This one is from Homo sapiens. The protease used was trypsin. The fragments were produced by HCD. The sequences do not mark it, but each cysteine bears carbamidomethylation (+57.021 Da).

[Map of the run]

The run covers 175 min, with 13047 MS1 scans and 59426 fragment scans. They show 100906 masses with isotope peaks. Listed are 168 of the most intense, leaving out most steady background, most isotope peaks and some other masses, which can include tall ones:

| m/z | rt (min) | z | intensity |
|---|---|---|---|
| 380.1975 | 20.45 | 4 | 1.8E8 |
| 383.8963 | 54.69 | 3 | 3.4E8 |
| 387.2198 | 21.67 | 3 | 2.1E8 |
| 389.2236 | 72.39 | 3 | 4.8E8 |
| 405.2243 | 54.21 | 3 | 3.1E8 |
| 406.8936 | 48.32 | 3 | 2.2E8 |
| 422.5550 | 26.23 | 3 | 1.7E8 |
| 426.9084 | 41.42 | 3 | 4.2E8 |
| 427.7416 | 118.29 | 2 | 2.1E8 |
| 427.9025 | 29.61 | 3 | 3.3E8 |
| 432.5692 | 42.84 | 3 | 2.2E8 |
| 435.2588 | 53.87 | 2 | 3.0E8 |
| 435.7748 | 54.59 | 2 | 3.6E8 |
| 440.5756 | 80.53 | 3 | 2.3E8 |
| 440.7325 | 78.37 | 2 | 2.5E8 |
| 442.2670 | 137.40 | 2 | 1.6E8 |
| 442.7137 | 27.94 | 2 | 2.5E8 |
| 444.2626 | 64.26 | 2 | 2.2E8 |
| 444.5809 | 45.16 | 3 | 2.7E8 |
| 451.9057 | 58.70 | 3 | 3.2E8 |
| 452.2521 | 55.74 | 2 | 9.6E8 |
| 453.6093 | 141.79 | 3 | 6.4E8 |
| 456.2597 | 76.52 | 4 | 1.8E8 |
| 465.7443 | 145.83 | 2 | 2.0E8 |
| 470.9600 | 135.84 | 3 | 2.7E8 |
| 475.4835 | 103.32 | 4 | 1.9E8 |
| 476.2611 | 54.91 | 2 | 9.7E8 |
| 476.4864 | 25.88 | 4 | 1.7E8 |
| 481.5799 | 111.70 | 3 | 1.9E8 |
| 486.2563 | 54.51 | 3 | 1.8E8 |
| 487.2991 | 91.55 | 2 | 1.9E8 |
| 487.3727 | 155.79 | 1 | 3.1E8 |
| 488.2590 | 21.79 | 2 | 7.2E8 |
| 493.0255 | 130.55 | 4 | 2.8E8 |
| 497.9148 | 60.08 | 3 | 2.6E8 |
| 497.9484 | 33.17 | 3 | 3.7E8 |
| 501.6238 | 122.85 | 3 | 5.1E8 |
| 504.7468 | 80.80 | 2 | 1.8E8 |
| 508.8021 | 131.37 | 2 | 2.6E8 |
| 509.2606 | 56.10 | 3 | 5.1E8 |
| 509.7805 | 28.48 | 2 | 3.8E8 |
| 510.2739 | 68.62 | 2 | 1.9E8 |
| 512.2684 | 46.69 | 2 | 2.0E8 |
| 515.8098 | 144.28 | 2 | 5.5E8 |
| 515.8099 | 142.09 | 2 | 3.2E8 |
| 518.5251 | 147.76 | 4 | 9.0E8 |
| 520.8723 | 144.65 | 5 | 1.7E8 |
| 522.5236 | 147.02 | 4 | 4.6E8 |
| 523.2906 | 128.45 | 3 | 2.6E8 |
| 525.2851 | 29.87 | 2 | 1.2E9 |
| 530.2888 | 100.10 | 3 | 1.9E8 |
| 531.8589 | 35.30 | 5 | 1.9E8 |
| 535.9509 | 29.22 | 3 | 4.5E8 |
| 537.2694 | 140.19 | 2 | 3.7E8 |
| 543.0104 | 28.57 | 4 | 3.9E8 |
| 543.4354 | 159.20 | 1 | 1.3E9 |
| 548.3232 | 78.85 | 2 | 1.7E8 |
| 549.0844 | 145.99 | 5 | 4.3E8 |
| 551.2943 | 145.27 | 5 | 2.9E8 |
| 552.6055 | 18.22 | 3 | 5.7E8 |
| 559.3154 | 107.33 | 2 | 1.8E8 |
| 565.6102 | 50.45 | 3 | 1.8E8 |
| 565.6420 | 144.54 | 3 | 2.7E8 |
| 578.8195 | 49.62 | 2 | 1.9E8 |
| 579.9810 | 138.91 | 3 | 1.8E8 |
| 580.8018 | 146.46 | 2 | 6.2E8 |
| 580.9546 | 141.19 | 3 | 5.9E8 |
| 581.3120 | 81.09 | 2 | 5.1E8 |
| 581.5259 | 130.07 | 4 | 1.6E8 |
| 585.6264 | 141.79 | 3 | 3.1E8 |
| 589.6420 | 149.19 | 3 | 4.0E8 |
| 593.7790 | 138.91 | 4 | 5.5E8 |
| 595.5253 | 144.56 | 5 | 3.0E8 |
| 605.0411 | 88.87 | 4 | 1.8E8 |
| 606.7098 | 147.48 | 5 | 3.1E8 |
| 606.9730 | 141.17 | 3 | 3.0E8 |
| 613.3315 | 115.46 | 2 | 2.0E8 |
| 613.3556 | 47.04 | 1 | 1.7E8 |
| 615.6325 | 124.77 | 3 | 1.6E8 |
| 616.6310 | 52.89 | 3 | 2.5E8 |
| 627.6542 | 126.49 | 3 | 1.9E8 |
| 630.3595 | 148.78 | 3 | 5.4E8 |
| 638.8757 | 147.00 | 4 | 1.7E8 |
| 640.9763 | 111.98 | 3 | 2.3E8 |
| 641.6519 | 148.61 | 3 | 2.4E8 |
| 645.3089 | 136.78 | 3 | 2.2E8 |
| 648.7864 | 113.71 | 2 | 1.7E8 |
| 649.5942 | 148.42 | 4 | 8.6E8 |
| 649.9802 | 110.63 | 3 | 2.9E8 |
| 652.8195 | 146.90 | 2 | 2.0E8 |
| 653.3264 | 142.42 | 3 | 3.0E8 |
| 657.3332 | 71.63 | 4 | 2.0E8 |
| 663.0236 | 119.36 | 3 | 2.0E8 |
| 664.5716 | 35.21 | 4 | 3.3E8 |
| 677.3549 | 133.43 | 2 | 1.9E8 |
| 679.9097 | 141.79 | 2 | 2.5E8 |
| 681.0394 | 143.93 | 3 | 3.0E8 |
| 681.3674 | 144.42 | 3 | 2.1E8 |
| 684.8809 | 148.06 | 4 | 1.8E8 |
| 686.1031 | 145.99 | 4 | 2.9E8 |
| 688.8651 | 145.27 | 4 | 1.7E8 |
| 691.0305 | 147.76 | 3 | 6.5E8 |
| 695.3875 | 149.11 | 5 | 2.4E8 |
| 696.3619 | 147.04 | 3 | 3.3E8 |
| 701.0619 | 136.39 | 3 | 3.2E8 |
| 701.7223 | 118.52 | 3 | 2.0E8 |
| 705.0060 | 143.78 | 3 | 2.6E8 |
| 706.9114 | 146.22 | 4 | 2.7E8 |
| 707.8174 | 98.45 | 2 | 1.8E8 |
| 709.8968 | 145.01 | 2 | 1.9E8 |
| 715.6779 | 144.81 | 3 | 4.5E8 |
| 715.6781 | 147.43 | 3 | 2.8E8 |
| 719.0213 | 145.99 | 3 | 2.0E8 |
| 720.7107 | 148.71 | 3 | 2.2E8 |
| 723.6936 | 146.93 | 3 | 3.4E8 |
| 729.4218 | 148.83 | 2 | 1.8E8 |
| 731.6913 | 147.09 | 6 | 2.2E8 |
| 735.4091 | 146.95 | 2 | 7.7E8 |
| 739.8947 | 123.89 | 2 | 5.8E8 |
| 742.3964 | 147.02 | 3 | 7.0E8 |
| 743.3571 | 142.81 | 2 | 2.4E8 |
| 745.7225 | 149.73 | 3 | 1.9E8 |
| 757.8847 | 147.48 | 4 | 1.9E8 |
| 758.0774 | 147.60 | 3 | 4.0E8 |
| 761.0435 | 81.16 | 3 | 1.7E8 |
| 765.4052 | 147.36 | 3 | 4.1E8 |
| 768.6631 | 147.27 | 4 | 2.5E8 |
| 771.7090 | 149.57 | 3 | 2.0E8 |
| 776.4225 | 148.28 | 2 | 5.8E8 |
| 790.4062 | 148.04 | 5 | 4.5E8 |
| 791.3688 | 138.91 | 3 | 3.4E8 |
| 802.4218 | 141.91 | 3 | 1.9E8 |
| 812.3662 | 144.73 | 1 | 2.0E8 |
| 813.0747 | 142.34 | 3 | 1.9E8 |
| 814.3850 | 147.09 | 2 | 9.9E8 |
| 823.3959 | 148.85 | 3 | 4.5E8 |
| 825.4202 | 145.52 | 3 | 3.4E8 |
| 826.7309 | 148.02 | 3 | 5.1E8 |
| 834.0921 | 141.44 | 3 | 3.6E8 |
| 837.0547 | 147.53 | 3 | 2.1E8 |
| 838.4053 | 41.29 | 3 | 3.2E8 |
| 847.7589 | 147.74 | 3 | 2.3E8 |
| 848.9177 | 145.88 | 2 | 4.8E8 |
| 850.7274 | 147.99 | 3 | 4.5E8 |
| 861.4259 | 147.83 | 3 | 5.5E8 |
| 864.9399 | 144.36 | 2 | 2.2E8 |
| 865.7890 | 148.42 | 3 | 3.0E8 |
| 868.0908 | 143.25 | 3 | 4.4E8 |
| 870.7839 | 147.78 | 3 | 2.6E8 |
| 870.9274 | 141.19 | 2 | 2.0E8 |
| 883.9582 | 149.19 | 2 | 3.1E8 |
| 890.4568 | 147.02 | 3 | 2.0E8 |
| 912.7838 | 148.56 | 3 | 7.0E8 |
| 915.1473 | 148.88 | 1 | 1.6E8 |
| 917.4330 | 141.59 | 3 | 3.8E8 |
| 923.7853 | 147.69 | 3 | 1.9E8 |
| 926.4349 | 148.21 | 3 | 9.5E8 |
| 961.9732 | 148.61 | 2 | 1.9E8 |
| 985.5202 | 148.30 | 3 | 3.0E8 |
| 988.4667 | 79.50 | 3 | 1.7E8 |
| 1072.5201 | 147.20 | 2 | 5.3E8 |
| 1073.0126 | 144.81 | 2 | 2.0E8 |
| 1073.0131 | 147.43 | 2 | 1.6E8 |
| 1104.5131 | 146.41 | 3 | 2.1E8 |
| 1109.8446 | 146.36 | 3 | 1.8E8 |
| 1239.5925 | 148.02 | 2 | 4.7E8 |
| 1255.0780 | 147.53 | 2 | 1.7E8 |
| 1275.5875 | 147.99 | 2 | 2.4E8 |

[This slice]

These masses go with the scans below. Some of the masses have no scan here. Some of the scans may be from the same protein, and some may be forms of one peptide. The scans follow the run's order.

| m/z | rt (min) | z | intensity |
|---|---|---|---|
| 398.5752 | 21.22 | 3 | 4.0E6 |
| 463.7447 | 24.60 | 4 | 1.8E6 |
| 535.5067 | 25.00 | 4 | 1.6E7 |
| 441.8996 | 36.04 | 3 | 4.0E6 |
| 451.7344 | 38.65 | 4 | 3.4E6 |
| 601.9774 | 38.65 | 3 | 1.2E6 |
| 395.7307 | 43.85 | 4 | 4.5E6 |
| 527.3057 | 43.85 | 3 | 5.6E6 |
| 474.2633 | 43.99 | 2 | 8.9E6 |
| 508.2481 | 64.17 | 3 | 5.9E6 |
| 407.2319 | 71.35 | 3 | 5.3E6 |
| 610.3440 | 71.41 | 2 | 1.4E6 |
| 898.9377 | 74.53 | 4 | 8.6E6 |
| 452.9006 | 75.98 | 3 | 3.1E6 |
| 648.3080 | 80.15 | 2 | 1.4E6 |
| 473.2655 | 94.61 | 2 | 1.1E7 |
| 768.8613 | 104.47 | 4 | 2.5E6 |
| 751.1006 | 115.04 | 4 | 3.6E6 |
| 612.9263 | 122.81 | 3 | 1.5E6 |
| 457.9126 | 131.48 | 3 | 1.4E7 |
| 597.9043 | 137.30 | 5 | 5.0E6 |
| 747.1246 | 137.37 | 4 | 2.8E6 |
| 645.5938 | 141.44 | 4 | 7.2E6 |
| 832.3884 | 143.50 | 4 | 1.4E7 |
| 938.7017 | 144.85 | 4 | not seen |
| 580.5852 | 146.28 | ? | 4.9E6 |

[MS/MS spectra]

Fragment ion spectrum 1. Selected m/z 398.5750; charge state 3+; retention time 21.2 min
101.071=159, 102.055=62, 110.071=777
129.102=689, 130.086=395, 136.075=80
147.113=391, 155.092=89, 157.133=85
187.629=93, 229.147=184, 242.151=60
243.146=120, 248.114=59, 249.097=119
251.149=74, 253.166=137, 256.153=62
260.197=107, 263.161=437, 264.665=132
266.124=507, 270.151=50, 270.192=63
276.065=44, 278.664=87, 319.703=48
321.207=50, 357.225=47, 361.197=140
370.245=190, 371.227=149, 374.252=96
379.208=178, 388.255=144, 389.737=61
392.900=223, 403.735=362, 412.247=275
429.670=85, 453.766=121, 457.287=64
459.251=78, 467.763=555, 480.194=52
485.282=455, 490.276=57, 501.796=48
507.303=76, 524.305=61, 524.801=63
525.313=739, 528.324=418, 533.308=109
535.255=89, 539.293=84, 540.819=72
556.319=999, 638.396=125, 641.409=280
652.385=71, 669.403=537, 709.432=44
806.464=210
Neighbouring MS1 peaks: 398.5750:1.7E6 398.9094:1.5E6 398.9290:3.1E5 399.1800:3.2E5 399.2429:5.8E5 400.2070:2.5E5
Ions assigned: 147.113 = y(1), 260.197 = y(2), 388.255 = y(3), 525.313 = y(4), 263.161 = y(4)++, 638.396 = y(5), 319.703 = y(5)++, 709.432 = y(6), 540.819 = y(9)++, 270.192 = b(2), 357.225 = b(3), 485.282 = b(4), 243.146 = b(4)++, 556.319 = b(5), 278.664 = b(5)++, 669.403 = b(6), 806.464 = b(7), 403.735 = b(7)++, 467.763 = b(8)++, 524.305 = b(9)++, 129.102 = y(1)-H2O, 130.086 = y(1)-NH3, 370.245 = y(3)-H2O, 371.227 = y(3)-NH3, 507.303 = y(4)-H2O, 453.766 = y(8)-H2O++, 253.166 = b(2)-NH3, 539.293 = b(5)-NH3, 270.151 = b(5)-NH3++, 459.251 = b(8)-NH3++, 457.287 = a(4), 528.324 = a(5), 641.409 = a(6), 392.900 = prec-NH3+++, 242.151 = int. QL, 251.149 = int. IH, 266.124 = int. HQ, 379.208 = int. IHQ, 101.071 = imm. Q, 110.071 = imm. H
Top hit: IRSQAIHQLK
Certainty: 99%
Close rivals: none
Source protein: Lysine--tRNA ligase (KARS1, Q15046)

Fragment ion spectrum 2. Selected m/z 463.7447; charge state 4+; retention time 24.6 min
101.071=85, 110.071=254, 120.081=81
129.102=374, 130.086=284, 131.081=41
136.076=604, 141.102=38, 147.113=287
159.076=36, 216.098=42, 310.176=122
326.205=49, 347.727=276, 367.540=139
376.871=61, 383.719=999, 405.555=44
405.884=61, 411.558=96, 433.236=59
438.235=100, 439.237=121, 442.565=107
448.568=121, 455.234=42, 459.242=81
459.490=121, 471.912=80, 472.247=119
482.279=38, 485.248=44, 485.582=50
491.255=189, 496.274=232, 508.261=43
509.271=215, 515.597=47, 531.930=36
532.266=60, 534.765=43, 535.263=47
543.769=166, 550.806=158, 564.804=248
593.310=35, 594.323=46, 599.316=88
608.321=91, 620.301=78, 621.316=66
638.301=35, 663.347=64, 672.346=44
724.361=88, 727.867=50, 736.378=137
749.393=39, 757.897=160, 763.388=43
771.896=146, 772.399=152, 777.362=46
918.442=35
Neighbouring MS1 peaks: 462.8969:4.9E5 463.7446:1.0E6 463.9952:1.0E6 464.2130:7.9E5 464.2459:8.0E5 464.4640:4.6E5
Ions assigned: 147.113 = y(1), 310.176 = y(2), 438.235 = y(4), 509.271 = y(5), 724.361 = y(7), 918.442 = y(9), 543.769 = y(11)++, 326.205 = b(6)++, 383.719 = b(7)++, 496.274 = b(10)++, 564.804 = b(11)++, 376.871 = b(11)+++, 608.321 = b(12)++, 405.884 = b(12)+++, 672.346 = b(13)++, 448.568 = b(13)+++, 472.247 = b(14)+++, 736.378 = b(15)++, 491.255 = b(15)+++, 771.896 = b(16)++, 129.102 = y(1)-H2O, 130.086 = y(1)-NH3, 620.301 = y(6)-NH3, 534.765 = y(11)-H2O++, 599.316 = b(12)-H2O++, 663.347 = b(13)-H2O++, 727.867 = b(15)-NH3++, 763.388 = b(16)-NH3++, 101.071 = a(2), 459.242 = prec-H2O++++, 459.490 = prec-NH3++++, 216.098 = int. SQ, 110.071 = imm. H, 136.076 = imm. Y, 535.263 = y(11)-H2O++ isotope, 772.399 = b(16)++ isotope
Top hit: AGLPRRDPAGHSQAGAYK
Certainty: 99%
Close rivals: none
Source protein: a variant or close relative of D-glutamate cyclase, mitochondrial (DGLUCY, Q7Z3D6)

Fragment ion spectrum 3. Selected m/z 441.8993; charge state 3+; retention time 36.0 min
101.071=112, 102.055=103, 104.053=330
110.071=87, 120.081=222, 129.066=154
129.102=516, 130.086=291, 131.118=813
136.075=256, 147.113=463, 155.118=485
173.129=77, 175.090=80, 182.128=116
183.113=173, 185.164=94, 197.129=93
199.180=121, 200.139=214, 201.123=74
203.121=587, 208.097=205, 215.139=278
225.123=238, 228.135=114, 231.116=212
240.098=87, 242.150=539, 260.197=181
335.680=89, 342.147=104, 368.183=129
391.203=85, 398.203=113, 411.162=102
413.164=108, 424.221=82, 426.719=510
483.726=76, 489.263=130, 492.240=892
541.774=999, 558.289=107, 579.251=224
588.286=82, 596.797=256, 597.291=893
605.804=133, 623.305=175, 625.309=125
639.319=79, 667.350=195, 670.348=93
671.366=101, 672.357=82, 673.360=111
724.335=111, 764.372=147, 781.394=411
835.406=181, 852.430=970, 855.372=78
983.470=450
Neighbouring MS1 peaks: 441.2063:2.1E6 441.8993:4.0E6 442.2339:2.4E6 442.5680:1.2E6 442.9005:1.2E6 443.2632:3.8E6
Ions assigned: 147.113 = y(1), 424.221 = y(3), 667.350 = y(5), 781.394 = y(6), 391.203 = y(6)++, 852.430 = y(7), 426.719 = y(7)++, 983.470 = y(8), 492.240 = y(8)++, 541.774 = y(9)++, 605.804 = y(10)++, 242.150 = b(2), 129.102 = y(1)-H2O, 130.086 = y(1)-NH3, 764.372 = y(6)-NH3, 835.406 = y(7)-NH3, 483.726 = y(8)-NH3++, 596.797 = y(10)-H2O++, 597.291 = y(10)-NH3++, 225.123 = b(2)-NH3, 200.139 = int. QV-CO, 203.121 = int. VM-CO, 228.135 = int. QV, 231.116 = int. VM, 101.071 = imm. Q, 104.053 = imm. M, 136.075 = imm. Y
Top hit: LQVMANSRNYK
Certainty: 99%
Close rivals: none
Source protein: Lysine--tRNA ligase (KARS1, Q15046)

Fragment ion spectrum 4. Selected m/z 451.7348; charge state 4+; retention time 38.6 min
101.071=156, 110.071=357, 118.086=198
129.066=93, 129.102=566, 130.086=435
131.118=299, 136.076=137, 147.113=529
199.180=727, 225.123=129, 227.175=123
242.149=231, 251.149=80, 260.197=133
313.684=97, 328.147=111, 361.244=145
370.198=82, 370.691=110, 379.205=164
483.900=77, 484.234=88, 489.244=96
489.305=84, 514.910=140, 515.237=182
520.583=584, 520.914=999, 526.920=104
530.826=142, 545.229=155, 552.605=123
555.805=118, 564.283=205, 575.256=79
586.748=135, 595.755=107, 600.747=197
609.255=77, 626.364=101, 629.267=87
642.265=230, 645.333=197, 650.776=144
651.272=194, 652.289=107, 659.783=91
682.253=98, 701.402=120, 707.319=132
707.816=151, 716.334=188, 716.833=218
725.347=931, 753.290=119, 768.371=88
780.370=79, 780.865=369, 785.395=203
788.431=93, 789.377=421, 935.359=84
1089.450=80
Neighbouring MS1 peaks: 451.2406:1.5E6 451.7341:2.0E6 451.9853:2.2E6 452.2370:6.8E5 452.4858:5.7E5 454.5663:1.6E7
Ions assigned: 147.113 = y(1), 260.197 = y(2), 361.244 = y(3), 489.305 = y(4), 626.364 = y(5), 313.684 = y(5)++, 645.333 = y(10)++, 725.347 = y(11)++, 483.900 = y(11)+++, 789.377 = y(12)++, 564.283 = y(13)+++, 227.175 = b(2), 129.102 = y(1)-H2O, 130.086 = y(1)-NH3, 716.833 = y(11)-NH3++, 780.370 = y(12)-H2O++, 780.865 = y(12)-NH3++, 199.180 = a(2), 242.149 = int. LQ, 101.071 = imm. Q, 110.071 = imm. H, 136.076 = imm. Y, 484.234 = y(11)+++ isotope
Top hit: ILQCYRENTHQTLK
Certainty: 99%
Close rivals: none
Source protein: MICOS complex subunit MIC19 (CHCHD3, Q9NX63)

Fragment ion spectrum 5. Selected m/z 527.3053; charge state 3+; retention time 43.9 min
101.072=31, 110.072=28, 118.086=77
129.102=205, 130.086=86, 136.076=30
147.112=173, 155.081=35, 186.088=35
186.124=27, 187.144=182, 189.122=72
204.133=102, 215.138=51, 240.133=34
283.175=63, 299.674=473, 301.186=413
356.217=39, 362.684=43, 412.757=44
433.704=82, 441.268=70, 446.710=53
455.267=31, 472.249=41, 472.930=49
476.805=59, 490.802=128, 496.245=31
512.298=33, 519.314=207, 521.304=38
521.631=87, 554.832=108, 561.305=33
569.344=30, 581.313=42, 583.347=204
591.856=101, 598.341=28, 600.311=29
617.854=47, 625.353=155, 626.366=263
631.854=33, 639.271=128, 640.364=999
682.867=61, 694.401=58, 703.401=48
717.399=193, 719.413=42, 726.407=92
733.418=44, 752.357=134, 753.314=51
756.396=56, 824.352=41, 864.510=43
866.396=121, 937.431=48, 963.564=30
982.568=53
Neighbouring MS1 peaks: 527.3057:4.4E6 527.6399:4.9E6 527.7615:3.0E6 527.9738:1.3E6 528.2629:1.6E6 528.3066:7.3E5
Ions assigned: 147.112 = y(1), 204.133 = y(2), 301.186 = y(3), 472.249 = y(5), 600.311 = y(6), 756.396 = y(8), 982.568 = y(10), 598.341 = b(5), 299.674 = b(5)++, 356.217 = b(6)++, 412.757 = b(7)++, 441.268 = b(8)++, 490.802 = b(9)++, 554.832 = b(10)++, 583.347 = b(11)++, 640.364 = b(12)++, 717.399 = b(14)++, 129.102 = y(1)-H2O, 130.086 = y(1)-NH3, 186.124 = y(2)-H2O, 283.175 = y(3)-H2O, 581.313 = b(5)-NH3, 694.401 = b(6)-NH3, 864.510 = b(8)-NH3, 963.564 = b(9)-NH3, 631.854 = b(12)-NH3++, 521.304 = prec-H2O+++, 521.631 = prec-NH3+++, 155.081 = int. PG, 186.088 = int. QG, 101.072 = imm. Q
Top hit: LRRGDIIGVQGNPGK
Certainty: 99%
Close rivals: none
Source protein: Lysine--tRNA ligase (KARS1, Q15046)

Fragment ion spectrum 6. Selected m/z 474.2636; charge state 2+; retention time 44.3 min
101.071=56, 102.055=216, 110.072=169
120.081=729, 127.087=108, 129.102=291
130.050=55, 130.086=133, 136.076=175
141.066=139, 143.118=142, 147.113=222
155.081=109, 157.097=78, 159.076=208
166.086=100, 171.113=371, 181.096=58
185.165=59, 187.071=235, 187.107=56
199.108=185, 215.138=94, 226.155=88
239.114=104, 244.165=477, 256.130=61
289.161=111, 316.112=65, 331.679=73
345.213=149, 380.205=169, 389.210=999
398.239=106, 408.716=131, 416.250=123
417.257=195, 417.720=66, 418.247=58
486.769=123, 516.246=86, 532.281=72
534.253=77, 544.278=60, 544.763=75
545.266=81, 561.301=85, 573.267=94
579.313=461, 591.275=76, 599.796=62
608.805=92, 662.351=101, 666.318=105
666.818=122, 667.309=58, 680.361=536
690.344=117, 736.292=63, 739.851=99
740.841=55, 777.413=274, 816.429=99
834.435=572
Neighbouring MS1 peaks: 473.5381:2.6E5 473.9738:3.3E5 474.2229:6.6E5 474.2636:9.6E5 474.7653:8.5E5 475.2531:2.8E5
Ions assigned: 147.113 = y(1), 244.165 = y(2), 345.213 = y(3), 416.250 = y(4), 579.313 = y(5), 680.361 = y(6), 777.413 = y(7), 389.210 = y(7)++, 834.435 = y(8), 417.720 = y(8)++, 171.113 = b(2), 532.281 = b(5), 129.102 = y(1)-H2O, 130.086 = y(1)-NH3, 226.155 = y(2)-H2O, 398.239 = y(4)-H2O, 561.301 = y(5)-H2O, 662.351 = y(6)-H2O, 331.679 = y(6)-H2O++, 380.205 = y(7)-H2O++, 816.429 = y(8)-H2O, 408.716 = y(8)-H2O++, 143.118 = a(2), 127.087 = int. GP-CO, 155.081 = int. GP, 181.096 = int. PT-H2O, 199.108 = int. PT, 256.130 = int. GPT, 534.253 = int. PTYAT, 136.076 = imm. Y
Top hit: LGPTYATPK
Certainty: 99%
Close rivals: none
Source protein: Trifunctional enzyme subunit beta, mitochondrial (HADHB, P55084)

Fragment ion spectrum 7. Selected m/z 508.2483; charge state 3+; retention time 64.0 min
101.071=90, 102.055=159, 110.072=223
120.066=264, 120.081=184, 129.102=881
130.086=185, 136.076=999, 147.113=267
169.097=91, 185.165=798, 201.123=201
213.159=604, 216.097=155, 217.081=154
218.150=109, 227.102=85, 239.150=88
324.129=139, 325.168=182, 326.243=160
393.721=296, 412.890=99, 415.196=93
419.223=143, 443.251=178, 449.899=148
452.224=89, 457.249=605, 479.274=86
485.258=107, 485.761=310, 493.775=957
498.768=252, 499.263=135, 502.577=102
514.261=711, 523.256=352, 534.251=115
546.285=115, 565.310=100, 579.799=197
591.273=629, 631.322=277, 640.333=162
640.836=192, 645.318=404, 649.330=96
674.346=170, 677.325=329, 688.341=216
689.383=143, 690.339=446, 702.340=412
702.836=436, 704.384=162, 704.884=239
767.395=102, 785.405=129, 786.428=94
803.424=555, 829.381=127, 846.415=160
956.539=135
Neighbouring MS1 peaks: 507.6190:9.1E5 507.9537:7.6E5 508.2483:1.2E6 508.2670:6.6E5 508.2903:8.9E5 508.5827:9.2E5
Ions assigned: nothing assigned
Top hit: no confident match

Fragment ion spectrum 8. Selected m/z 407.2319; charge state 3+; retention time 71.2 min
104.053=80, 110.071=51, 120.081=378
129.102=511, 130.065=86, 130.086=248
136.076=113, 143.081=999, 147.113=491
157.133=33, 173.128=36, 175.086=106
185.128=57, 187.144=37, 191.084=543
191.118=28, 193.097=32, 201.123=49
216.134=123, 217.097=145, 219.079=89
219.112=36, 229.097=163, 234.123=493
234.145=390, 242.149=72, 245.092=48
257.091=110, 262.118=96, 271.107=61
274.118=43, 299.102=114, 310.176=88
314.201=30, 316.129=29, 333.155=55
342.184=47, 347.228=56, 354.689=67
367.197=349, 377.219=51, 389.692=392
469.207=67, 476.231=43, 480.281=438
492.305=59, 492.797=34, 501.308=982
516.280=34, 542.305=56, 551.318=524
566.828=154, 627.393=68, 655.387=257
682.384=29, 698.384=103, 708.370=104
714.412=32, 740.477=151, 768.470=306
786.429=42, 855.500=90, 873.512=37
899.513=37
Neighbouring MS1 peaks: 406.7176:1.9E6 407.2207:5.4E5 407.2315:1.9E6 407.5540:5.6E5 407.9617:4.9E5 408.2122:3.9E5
Ions assigned: 147.113 = y(1), 234.145 = y(2), 347.228 = y(3), 501.308 = y(9)++, 566.828 = y(10)++, 219.079 = b(2), 129.102 = y(1)-H2O, 130.086 = y(1)-NH3, 216.134 = y(2)-H2O, 492.305 = y(9)-H2O++, 492.797 = y(9)-NH3++, 191.084 = a(2), 104.053 = imm. M
Top hit: SMGQRLSLISK
Certainty: 99%
Close rivals: none
Source protein: Trifunctional enzyme subunit beta, mitochondrial (HADHB, P55084)

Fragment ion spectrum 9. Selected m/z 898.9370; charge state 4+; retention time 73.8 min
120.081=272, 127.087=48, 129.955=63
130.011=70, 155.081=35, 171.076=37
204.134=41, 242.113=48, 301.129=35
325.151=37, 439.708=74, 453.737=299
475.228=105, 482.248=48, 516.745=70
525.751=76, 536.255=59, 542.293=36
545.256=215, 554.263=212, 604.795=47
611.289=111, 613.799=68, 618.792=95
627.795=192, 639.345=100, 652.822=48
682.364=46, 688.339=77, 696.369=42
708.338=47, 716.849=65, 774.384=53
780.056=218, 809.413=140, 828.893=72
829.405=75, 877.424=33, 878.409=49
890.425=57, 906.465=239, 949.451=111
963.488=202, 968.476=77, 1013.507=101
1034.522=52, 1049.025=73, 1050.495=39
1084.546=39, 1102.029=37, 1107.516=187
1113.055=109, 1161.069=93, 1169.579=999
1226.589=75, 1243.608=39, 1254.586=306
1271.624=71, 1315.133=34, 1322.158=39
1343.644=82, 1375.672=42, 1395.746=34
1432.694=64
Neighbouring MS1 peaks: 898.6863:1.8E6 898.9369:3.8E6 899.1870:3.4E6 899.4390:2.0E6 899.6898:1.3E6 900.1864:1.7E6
Ions assigned: nothing assigned
Top hit: unidentified

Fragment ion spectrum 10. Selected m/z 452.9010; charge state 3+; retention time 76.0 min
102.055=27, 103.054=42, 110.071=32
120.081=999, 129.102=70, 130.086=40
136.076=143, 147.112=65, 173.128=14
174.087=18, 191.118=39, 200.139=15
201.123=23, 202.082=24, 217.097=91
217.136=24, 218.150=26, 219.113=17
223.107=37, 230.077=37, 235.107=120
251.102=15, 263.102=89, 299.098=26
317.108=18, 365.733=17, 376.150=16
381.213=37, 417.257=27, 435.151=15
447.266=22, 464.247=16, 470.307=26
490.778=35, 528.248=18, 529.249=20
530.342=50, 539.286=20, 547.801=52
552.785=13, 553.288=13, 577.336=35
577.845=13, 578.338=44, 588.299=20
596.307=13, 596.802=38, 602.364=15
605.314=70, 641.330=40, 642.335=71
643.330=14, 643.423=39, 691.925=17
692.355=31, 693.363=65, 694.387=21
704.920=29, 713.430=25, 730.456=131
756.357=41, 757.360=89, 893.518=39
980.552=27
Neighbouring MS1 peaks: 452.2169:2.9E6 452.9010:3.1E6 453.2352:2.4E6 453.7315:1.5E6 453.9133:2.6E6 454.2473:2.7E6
Ions assigned: 147.112 = y(1), 417.257 = y(3), 530.342 = y(4), 643.423 = y(5), 730.456 = y(6), 365.733 = y(6)++, 893.518 = y(7), 447.266 = y(7)++, 980.552 = y(8), 490.778 = y(8)++, 547.801 = y(9)++, 605.314 = y(10)++, 263.102 = b(2), 129.102 = y(1)-H2O, 130.086 = y(1)-NH3, 713.430 = y(6)-NH3, 539.286 = y(9)-NH3++, 596.307 = y(10)-H2O++, 235.107 = a(2), 173.128 = int. SL-CO, 174.087 = int. NS-CO, 201.123 = int. SL, 202.082 = int. NS, 223.107 = int. SY-CO, 230.077 = int. DN, 251.102 = int. SY, 299.098 = int. DNS-H2O, 317.108 = int. DNS, 470.307 = int. SLLR, 120.081 = imm. F, 136.076 = imm. Y
Top hit: FDNSYSLLRNK
Certainty: 99%
Close rivals: none
Source protein: Protein TMED8 (TMED8, Q6PL24)

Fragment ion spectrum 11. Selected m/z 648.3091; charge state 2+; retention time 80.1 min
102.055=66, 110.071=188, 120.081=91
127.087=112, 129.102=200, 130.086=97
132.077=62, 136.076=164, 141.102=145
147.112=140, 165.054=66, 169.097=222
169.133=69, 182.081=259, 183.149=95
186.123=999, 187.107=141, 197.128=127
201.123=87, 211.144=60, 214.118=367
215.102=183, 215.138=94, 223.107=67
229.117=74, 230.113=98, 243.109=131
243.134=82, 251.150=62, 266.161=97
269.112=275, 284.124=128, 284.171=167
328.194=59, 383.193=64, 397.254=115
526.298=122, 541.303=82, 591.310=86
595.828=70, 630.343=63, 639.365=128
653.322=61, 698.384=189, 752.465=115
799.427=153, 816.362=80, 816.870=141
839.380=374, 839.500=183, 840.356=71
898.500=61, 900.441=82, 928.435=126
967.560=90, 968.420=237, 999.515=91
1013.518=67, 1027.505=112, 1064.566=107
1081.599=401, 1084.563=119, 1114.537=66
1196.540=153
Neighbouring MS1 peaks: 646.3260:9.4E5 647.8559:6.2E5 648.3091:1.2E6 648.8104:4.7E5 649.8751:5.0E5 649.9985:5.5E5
Ions assigned: 182.081 = y(1), 269.112 = y(2), 653.322 = y(5), 839.380 = y(7), 1196.540 = y(10), 215.102 = b(2), 928.435 = b(8), 1027.505 = b(9), 1114.537 = b(10), 187.107 = a(2), 900.441 = a(8), 999.515 = a(9), 102.055 = imm. E, 136.076 = imm. Y
Top hit: VDLEGEREVSY
Certainty: 99%
Close rivals: none
Source protein: Ras-related protein Rap-2b (RAP2B, P61225)

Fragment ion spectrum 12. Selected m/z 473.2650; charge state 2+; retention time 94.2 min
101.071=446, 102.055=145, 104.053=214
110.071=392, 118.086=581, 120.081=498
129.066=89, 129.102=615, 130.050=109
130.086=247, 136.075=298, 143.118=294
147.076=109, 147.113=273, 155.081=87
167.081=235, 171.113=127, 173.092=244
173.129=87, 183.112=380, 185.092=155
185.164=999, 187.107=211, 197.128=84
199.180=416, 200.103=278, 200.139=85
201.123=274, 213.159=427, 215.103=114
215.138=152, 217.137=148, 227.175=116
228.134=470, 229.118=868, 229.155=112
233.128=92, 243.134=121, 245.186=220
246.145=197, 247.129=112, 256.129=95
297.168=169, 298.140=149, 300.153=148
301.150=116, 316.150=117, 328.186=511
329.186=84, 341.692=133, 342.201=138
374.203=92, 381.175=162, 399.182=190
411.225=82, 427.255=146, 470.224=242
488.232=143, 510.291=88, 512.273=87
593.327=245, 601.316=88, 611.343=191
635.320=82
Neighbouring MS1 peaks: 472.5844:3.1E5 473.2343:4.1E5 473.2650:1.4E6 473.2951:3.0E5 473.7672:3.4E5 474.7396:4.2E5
Ions assigned: 118.086 = y(1), 246.145 = y(2), 213.159 = b(2), 328.186 = b(3), 427.255 = b(4), 228.134 = y(2)-H2O, 229.118 = y(2)-NH3, 300.153 = y(3)-NH3, 601.316 = y(6)-NH3, 510.291 = b(5)-H2O, 611.343 = b(6)-H2O, 185.164 = a(2), 298.140 = int. DVT-H2O, 301.150 = int. TAQ, 316.150 = int. DVT, 101.071 = imm. Q
Top hit: LVDVTTAQV
Certainty: 99%
Close rivals: none
Source protein: D-glutamate cyclase, mitochondrial (DGLUCY, Q7Z3D6)

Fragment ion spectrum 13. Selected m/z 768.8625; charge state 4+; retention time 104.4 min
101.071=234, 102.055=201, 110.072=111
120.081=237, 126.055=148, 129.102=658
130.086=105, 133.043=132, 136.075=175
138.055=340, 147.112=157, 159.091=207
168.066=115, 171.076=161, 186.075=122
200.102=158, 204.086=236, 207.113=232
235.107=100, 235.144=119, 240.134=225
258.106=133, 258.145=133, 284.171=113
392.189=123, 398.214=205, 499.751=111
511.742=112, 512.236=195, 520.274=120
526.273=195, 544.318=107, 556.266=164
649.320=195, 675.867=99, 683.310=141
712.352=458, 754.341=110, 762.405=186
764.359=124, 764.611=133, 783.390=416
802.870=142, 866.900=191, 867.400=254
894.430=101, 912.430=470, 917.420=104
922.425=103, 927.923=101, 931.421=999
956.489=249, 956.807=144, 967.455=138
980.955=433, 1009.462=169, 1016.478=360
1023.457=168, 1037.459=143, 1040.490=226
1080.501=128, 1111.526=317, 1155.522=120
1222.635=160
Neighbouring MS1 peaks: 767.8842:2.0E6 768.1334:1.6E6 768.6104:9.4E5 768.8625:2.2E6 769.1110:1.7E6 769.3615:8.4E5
Ions assigned: 147.112 = y(1), 284.171 = y(2), 398.214 = y(3), 526.273 = y(4), 712.352 = y(5), 783.390 = y(6), 912.430 = y(7), 1040.490 = y(8), 1111.526 = y(9), 556.266 = y(9)++, 1155.522 = y(20)++, 258.145 = b(2), 520.274 = b(4), 649.320 = b(5), 762.405 = b(6), 922.425 = b(7), 1037.459 = b(8), 802.870 = b(14)++, 866.900 = b(15)++, 931.421 = b(16)++, 980.955 = b(17)++, 1016.478 = b(18)++, 1080.501 = b(19)++, 129.102 = y(1)-H2O, 130.086 = y(1)-NH3, 1023.457 = y(8)-NH3, 511.742 = y(8)-H2O++, 512.236 = y(8)-NH3++, 240.134 = b(2)-H2O, 1009.462 = a(8), 764.359 = prec-NH3++++, 200.102 = int. AQ, 258.106 = int. QE, 101.071 = imm. Q, 102.055 = imm. E, 110.072 = imm. H, 133.043 = imm. C(cam), 136.075 = imm. Y, 159.091 = imm. W, 764.611 = prec-NH3++++ isotope, 867.400 = b(15)++ isotope
Top hit: KEYVELCDAAGRPDQEVAQEAWQNHK via the M+1 peak
Certainty: 99%
Close rivals: none
Source protein: Ubiquitin carboxyl-terminal hydrolase 11 (USP11, P51784)

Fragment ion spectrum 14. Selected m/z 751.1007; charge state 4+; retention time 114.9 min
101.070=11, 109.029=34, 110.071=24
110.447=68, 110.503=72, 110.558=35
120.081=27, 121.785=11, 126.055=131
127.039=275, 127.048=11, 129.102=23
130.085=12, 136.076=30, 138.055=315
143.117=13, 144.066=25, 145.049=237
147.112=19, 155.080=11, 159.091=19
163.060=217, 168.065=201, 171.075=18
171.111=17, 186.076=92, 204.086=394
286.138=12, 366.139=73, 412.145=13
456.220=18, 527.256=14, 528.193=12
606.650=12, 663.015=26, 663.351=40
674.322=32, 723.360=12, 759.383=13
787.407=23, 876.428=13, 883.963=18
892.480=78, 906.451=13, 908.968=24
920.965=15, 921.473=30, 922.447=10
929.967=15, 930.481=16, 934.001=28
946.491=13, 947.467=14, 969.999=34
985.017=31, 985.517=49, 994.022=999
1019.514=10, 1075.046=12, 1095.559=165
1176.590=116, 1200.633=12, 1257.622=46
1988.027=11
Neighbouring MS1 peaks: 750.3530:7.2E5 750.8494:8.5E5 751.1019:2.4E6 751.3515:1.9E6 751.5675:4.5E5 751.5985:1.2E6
Ions assigned: 147.112 = y(1), 456.220 = y(4), 527.256 = y(5), 674.322 = y(6), 787.407 = y(7), 1200.633 = y(11), 171.111 = b(2), 129.102 = y(1)-H2O, 130.085 = y(1)-NH3, 143.117 = a(2), 138.055 = HexNAc fragment oxonium, 144.066 = HexNAc fragment oxonium, 168.065 = HexNAc-2H2O oxonium, 186.076 = HexNAc-H2O oxonium, 204.086 = HexNAc oxonium, 366.139 = HexHexNAc oxonium, 528.193 = Hex2HexNAc oxonium, 663.015 = Y1+++, 892.480 = Y0++, 994.022 = Y1++, 1095.559 = Y2++, 1176.590 = Y3++, 1257.622 = Y4++, 110.071 = imm. H, 120.081 = imm. F, 159.091 = imm. W, 663.351 = Y1+++ isotope
Top hit: VAWLN(HexNAc2Hex5)RSGIIFAGHDK via the M+1 peak
Certainty: 90%
Close rivals: none
Source protein: Limbic system-associated membrane protein (LSAMP, Q13449)

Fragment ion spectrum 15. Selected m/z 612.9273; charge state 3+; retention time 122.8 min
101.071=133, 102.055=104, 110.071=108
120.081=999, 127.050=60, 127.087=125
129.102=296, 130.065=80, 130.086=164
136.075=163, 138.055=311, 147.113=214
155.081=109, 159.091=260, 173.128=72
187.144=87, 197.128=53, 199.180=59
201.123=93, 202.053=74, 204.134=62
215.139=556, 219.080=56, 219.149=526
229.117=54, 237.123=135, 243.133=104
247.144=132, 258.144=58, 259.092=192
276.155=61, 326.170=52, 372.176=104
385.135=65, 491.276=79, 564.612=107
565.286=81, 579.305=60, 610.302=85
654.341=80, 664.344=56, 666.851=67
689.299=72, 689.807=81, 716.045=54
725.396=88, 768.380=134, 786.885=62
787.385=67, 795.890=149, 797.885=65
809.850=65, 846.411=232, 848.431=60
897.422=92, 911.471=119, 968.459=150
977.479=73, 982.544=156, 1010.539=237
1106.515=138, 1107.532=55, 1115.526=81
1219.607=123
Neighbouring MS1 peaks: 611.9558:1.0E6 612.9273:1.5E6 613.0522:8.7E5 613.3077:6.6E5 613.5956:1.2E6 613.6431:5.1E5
Ions assigned: 147.113 = y(1), 491.276 = y(4), 654.341 = y(5), 768.380 = y(6), 897.422 = y(7), 968.459 = y(8), 1115.526 = y(9), 809.850 = y(13)++, 219.080 = b(2), 129.102 = y(1)-H2O, 130.086 = y(1)-NH3, 155.081 = b(2)-CH4SO, 102.055 = imm. E, 120.081 = imm. F, 136.075 = imm. Y, 159.091 = imm. W
Top hit: AM(ox)DSDWFAENYMGRK
Certainty: 99%
Close rivals: none
Source protein: Trifunctional enzyme subunit beta, mitochondrial (HADHB, P55084)

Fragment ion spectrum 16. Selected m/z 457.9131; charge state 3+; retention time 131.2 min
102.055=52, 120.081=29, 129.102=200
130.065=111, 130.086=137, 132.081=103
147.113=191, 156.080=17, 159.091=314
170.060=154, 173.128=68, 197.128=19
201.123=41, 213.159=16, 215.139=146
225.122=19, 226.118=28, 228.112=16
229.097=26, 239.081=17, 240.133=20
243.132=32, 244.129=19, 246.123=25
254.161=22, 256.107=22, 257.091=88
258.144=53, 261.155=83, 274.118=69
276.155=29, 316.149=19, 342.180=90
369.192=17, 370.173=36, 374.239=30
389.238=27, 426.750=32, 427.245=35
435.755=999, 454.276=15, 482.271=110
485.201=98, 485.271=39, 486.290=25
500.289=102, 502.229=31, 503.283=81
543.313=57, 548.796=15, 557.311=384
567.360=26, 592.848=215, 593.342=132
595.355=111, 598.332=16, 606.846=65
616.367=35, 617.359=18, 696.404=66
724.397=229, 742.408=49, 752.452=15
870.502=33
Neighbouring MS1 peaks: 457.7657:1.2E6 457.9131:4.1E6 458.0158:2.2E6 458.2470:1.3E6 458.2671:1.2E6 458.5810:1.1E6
Ions assigned: 147.113 = y(1), 276.155 = y(2), 389.238 = y(3), 870.502 = y(7), 435.755 = y(7)++, 274.118 = b(2), 502.229 = b(4), 548.796 = b(9)++, 129.102 = y(1)-H2O, 130.086 = y(1)-NH3, 258.144 = y(2)-H2O, 426.750 = y(7)-H2O++, 427.245 = y(7)-NH3++, 256.107 = b(2)-H2O, 369.192 = b(3)-H2O, 246.123 = a(2), 316.149 = int. SLD, 482.271 = int. LDPR, 595.355 = int. PRVEL, 724.397 = int. PRVELE, 102.055 = imm. E, 159.091 = imm. W
Top hit: WSLDPRVELEK
Certainty: 99%
Close rivals: none
Source protein: Limbic system-associated membrane protein (LSAMP, Q13449)

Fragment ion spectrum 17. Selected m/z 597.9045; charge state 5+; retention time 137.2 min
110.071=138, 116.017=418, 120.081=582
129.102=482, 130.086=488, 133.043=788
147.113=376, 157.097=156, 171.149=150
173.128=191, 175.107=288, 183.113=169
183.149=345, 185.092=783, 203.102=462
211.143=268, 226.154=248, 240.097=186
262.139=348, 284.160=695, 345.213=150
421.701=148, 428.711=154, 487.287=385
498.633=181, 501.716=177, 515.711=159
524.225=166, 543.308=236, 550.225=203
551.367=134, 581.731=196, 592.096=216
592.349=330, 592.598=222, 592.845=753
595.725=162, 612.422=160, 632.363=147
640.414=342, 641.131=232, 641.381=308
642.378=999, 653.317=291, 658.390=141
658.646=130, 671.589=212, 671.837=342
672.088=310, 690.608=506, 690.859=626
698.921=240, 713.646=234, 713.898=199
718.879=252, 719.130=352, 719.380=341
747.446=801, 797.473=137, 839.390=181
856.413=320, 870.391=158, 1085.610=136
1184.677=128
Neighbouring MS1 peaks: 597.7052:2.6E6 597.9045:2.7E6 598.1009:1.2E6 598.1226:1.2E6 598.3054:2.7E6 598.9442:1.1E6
Ions assigned: 147.113 = y(1), 262.139 = y(2), 487.287 = y(4), 1085.610 = y(9), 543.308 = y(9)++, 1184.677 = y(10), 592.845 = y(10)++, 642.378 = y(11)++, 698.921 = y(12)++, 747.446 = y(13)++, 498.633 = y(13)+++, 203.102 = b(2), 129.102 = y(1)-H2O, 130.086 = y(1)-NH3, 185.092 = b(2)-H2O, 284.160 = b(3)-H2O, 175.107 = a(2), 183.149 = int. PL-CO, 211.143 = int. PL, 226.154 = int. PK, 110.071 = imm. H, 120.081 = imm. F, 133.043 = imm. C(cam)
Top hit: TTVPCVTHAGFCCPLVVTMRPIPKDK via the M+1 peak
Certainty: 90%
Close rivals: none
Source protein: D-glutamate cyclase, mitochondrial (DGLUCY, Q7Z3D6)

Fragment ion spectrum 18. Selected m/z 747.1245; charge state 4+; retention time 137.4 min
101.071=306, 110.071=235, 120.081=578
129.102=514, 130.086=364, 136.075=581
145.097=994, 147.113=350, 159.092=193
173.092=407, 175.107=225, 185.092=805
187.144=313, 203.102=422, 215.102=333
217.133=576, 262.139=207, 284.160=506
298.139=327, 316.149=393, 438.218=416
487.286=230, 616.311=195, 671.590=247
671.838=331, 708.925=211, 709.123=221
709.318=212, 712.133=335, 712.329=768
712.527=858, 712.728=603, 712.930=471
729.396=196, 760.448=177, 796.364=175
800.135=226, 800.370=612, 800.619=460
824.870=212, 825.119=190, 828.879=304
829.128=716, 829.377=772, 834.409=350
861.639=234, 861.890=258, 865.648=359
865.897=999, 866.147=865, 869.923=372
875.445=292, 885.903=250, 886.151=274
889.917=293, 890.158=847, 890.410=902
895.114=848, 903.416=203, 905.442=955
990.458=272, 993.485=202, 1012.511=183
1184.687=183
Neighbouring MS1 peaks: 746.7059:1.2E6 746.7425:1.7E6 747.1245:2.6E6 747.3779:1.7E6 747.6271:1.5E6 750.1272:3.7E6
Ions assigned: 147.113 = y(1), 262.139 = y(2), 487.286 = y(4), 1184.687 = y(10), 895.114 = y(23)+++, 671.590 = y(23)++++, 203.102 = b(2), 129.102 = y(1)-H2O, 130.086 = y(1)-NH3, 185.092 = b(2)-H2O, 284.160 = b(3)-H2O, 175.107 = a(2), 110.071 = imm. H, 120.081 = imm. F, 671.838 = y(23)++++ isotope
Top hit: TTVPCVTHAGFCCPLVVTMRPIPKDK via the M+1 peak
Certainty: 60%
Close rivals: something unlisted, probability 40%
Source protein: D-glutamate cyclase, mitochondrial (DGLUCY, Q7Z3D6), if the peptide is right

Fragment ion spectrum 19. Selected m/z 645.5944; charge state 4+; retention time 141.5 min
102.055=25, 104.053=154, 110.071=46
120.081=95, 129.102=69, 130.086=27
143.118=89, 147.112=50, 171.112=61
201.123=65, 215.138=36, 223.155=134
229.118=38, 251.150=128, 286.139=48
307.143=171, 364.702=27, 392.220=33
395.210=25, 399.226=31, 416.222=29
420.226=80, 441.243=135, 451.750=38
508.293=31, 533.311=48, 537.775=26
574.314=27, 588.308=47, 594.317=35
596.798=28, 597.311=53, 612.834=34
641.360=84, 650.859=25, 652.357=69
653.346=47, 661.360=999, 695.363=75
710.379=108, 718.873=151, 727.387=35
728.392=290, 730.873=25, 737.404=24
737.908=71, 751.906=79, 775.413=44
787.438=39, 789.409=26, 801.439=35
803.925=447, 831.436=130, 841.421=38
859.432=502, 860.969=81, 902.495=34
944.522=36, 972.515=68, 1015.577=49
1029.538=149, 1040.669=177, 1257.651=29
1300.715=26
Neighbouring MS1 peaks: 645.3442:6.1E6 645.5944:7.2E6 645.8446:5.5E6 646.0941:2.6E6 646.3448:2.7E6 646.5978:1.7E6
Ions assigned: 147.112 = y(1), 307.143 = y(2), 420.226 = y(3), 533.311 = y(4), 727.387 = y(6), 612.834 = y(11)++, 661.360 = y(12)++, 441.243 = y(12)+++, 718.873 = y(13)++, 775.413 = y(14)++, 803.925 = y(15)++, 641.360 = b(5), 728.392 = b(6), 364.702 = b(6)++, 859.432 = b(7), 972.515 = b(8), 1029.538 = b(9), 1257.651 = b(11), 129.102 = y(1)-H2O, 130.086 = y(1)-NH3, 653.346 = y(5)-NH3, 710.379 = b(6)-H2O, 841.421 = b(7)-H2O, 831.436 = a(7), 944.522 = a(8), 143.118 = int. IG-CO, 171.112 = int. IG, 201.123 = int. ID-CO, 223.155 = int. HL-CO, 229.118 = int. ID, 251.150 = int. HL, 286.139 = int. GID, 399.226 = int. IGID, 102.055 = imm. E, 104.053 = imm. M, 110.071 = imm. H
Top hit: IRELESMIGIDPGNRGIGHLLCK via the M+1 peak
Certainty: 99%
Close rivals: none
Source protein: D-glutamate cyclase, mitochondrial (DGLUCY, Q7Z3D6)

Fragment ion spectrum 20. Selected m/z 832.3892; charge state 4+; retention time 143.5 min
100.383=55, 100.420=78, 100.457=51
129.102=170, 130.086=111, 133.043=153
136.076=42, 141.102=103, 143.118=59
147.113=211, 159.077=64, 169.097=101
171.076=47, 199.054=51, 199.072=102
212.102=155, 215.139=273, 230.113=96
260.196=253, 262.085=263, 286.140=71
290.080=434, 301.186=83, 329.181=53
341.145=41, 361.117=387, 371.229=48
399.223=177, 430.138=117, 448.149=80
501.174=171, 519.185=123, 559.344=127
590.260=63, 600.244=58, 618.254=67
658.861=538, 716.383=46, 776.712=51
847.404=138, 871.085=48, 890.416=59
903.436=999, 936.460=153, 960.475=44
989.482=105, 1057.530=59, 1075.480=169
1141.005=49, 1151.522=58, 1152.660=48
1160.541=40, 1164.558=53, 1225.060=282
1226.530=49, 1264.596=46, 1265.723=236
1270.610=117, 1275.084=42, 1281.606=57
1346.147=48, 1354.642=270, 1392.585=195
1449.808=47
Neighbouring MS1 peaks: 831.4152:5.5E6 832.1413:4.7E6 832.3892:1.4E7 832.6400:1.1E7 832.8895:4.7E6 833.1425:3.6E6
Ions assigned: 147.113 = y(1), 260.196 = y(2), 559.344 = y(5), 658.861 = y(12)++, 1164.558 = y(19)++, 776.712 = y(19)+++, 1270.610 = y(21)++, 847.404 = y(21)+++, 871.085 = y(22)+++, 1354.642 = y(23)++, 903.436 = y(23)+++, 936.460 = y(24)+++, 290.080 = b(2), 361.117 = b(3), 448.149 = b(4), 519.185 = b(5), 618.254 = b(6), 129.102 = y(1)-H2O, 130.086 = y(1)-NH3, 371.229 = y(3)-H2O, 1346.147 = y(23)-NH3++, 430.138 = b(4)-H2O, 501.174 = b(5)-H2O, 600.244 = b(6)-H2O, 133.043 = a(1), 262.085 = a(2), 590.260 = a(6), 141.102 = int. PA-CO, 159.077 = int. AS, 169.097 = int. PA, 212.102 = int. ASA-H2O, 230.113 = int. ASA, 286.140 = int. N(deam)GL, 329.181 = int. ASAV, 136.076 = imm. Y
Top hit: CEASAVPAPDFEWYRDDTRINSAN(deam)GLEIK via the M+1 peak
Certainty: 80%
Close rivals: CEASAVPAPDFEWYRDDTRIN(deam)SANGLEIK via the M+1 peak, probability 10%
Source protein: Limbic system-associated membrane protein (LSAMP, Q13449)

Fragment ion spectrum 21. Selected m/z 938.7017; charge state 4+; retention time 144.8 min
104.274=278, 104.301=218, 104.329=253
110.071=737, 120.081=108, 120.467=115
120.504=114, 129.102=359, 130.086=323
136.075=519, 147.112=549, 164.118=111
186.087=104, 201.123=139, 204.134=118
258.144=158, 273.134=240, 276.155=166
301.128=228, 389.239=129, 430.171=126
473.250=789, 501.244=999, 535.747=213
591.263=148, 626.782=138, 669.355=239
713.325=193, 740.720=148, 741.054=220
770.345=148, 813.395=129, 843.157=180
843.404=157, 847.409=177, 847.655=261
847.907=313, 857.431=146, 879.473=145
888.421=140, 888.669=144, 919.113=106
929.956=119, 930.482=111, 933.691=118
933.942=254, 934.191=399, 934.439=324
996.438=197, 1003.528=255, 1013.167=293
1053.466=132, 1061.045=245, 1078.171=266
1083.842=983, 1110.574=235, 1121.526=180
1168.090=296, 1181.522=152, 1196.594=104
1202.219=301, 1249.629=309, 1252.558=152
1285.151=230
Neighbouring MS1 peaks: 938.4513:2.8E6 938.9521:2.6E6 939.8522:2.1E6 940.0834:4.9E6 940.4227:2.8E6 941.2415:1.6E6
Ions assigned: 147.112 = y(1), 276.155 = y(2), 389.239 = y(3), 879.473 = y(14)++, 1003.528 = y(16)++, 669.355 = y(16)+++, 1061.045 = y(17)++, 1110.574 = y(18)++, 740.720 = y(18)+++, 1168.090 = y(19)++, 1249.629 = y(20)++, 1285.151 = y(21)++, 1013.167 = y(26)+++, 847.409 = y(29)++++, 201.123 = b(2), 501.244 = b(4), 713.325 = b(6), 770.345 = b(7), 996.438 = b(9), 1053.466 = b(10), 1181.522 = b(11), 591.263 = b(11)++, 1252.558 = b(12), 626.782 = b(12)++, 1078.171 = b(28)+++, 129.102 = y(1)-H2O, 130.086 = y(1)-NH3, 258.144 = y(2)-H2O, 473.250 = a(4), 933.691 = prec-H2O++++, 933.942 = prec-NH3++++, 186.087 = int. GQ, 273.134 = int. YH-CO, 301.128 = int. YH, 110.071 = imm. H, 120.081 = imm. F, 136.075 = imm. Y, 741.054 = y(18)+++ isotope, 847.655 = y(29)++++ isotope, 847.907 = y(29)++++ 2nd isotope, 934.191 = prec-NH3++++ isotope, 934.439 = prec-NH3++++ 2nd isotope
Top hit: VTYHPDGPEGQAYDVDFTPPFRRINMVEELEK via the M+2 peak
Certainty: 99%
Close rivals: none
Source protein: Lysine--tRNA ligase (KARS1, Q15046)

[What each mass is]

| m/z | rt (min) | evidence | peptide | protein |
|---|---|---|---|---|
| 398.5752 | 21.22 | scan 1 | IRSQAIHQLK | KARS1 |
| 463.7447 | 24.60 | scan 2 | AGLPRRDPAGHSQAGAYK | a variant or close relative of DGLUCY |
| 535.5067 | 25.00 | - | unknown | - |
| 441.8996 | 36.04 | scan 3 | LQVMANSRNYK | KARS1 |
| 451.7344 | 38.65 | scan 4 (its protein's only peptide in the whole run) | ILQCYRENTHQTLK | CHCHD3 (rests on one peptide) |
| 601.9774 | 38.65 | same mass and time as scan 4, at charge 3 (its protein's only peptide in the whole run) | ILQCYRENTHQTLK | CHCHD3 (rests on one peptide) |
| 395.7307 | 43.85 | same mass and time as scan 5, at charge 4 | LRRGDIIGVQGNPGK | KARS1 |
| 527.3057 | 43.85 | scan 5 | LRRGDIIGVQGNPGK | KARS1 |
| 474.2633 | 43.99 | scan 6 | LGPTYATPK | HADHB |
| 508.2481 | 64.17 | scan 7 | unknown | - |
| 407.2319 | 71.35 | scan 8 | SMGQRLSLISK | HADHB |
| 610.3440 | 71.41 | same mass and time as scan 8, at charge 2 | SMGQRLSLISK | HADHB |
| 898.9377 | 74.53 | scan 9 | unknown | - |
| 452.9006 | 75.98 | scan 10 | FDNSYSLLRNK | TMED8 |
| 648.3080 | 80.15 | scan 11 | VDLEGEREVSY | RAP2B |
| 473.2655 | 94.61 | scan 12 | LVDVTTAQV | DGLUCY |
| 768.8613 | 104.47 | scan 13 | KEYVELCDAAGRPDQEVAQEAWQNHK via the M+1 peak | USP11 |
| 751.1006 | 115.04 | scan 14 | VAWLN(HexNAc2Hex5)RSGIIFAGHDK via the M+1 peak | LSAMP |
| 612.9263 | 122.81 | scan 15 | AM(ox)DSDWFAENYMGRK | HADHB |
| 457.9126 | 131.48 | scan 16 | WSLDPRVELEK | LSAMP |
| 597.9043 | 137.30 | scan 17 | TTVPCVTHAGFCCPLVVTMRPIPKDK via the M+1 peak | DGLUCY |
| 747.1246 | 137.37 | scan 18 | TTVPCVTHAGFCCPLVVTMRPIPKDK via the M+1 peak (uncertain) | DGLUCY, if the peptide is right |
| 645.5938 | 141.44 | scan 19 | IRELESMIGIDPGNRGIGHLLCK via the M+1 peak | DGLUCY |
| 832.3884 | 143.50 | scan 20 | CEASAVPAPDFEWYRDDTRINSAN(deam)GLEIK via the M+1 peak (uncertain) | LSAMP |
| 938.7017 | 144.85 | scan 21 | VTYHPDGPEGQAYDVDFTPPFRRINMVEELEK via the M+2 peak | KARS1 |
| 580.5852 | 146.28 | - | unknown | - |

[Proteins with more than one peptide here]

- Scans 1, 3, 5 and 21: 4 peptides of Lysine--tRNA ligase (KARS1, Q15046). These scans cover residues 79-88, 154-164, 176-190 and 371-402 of its 597 residues.
- Scans 2, 12, 17 and 19: 4 peptides of D-glutamate cyclase, mitochondrial (DGLUCY, Q7Z3D6) or of its close relatives. Scan 18 may belong here too.
- Scans 6, 8 and 15: 3 peptides of Trifunctional enzyme subunit beta, mitochondrial (HADHB, P55084). These scans cover residues 191-201, 353-361 and 392-406 of its 474 residues.
- Scans 14, 16 and 20: 3 peptides of Limbic system-associated membrane protein (LSAMP, Q13449). These scans cover residues 62-88 and 239-267 of its 338 residues.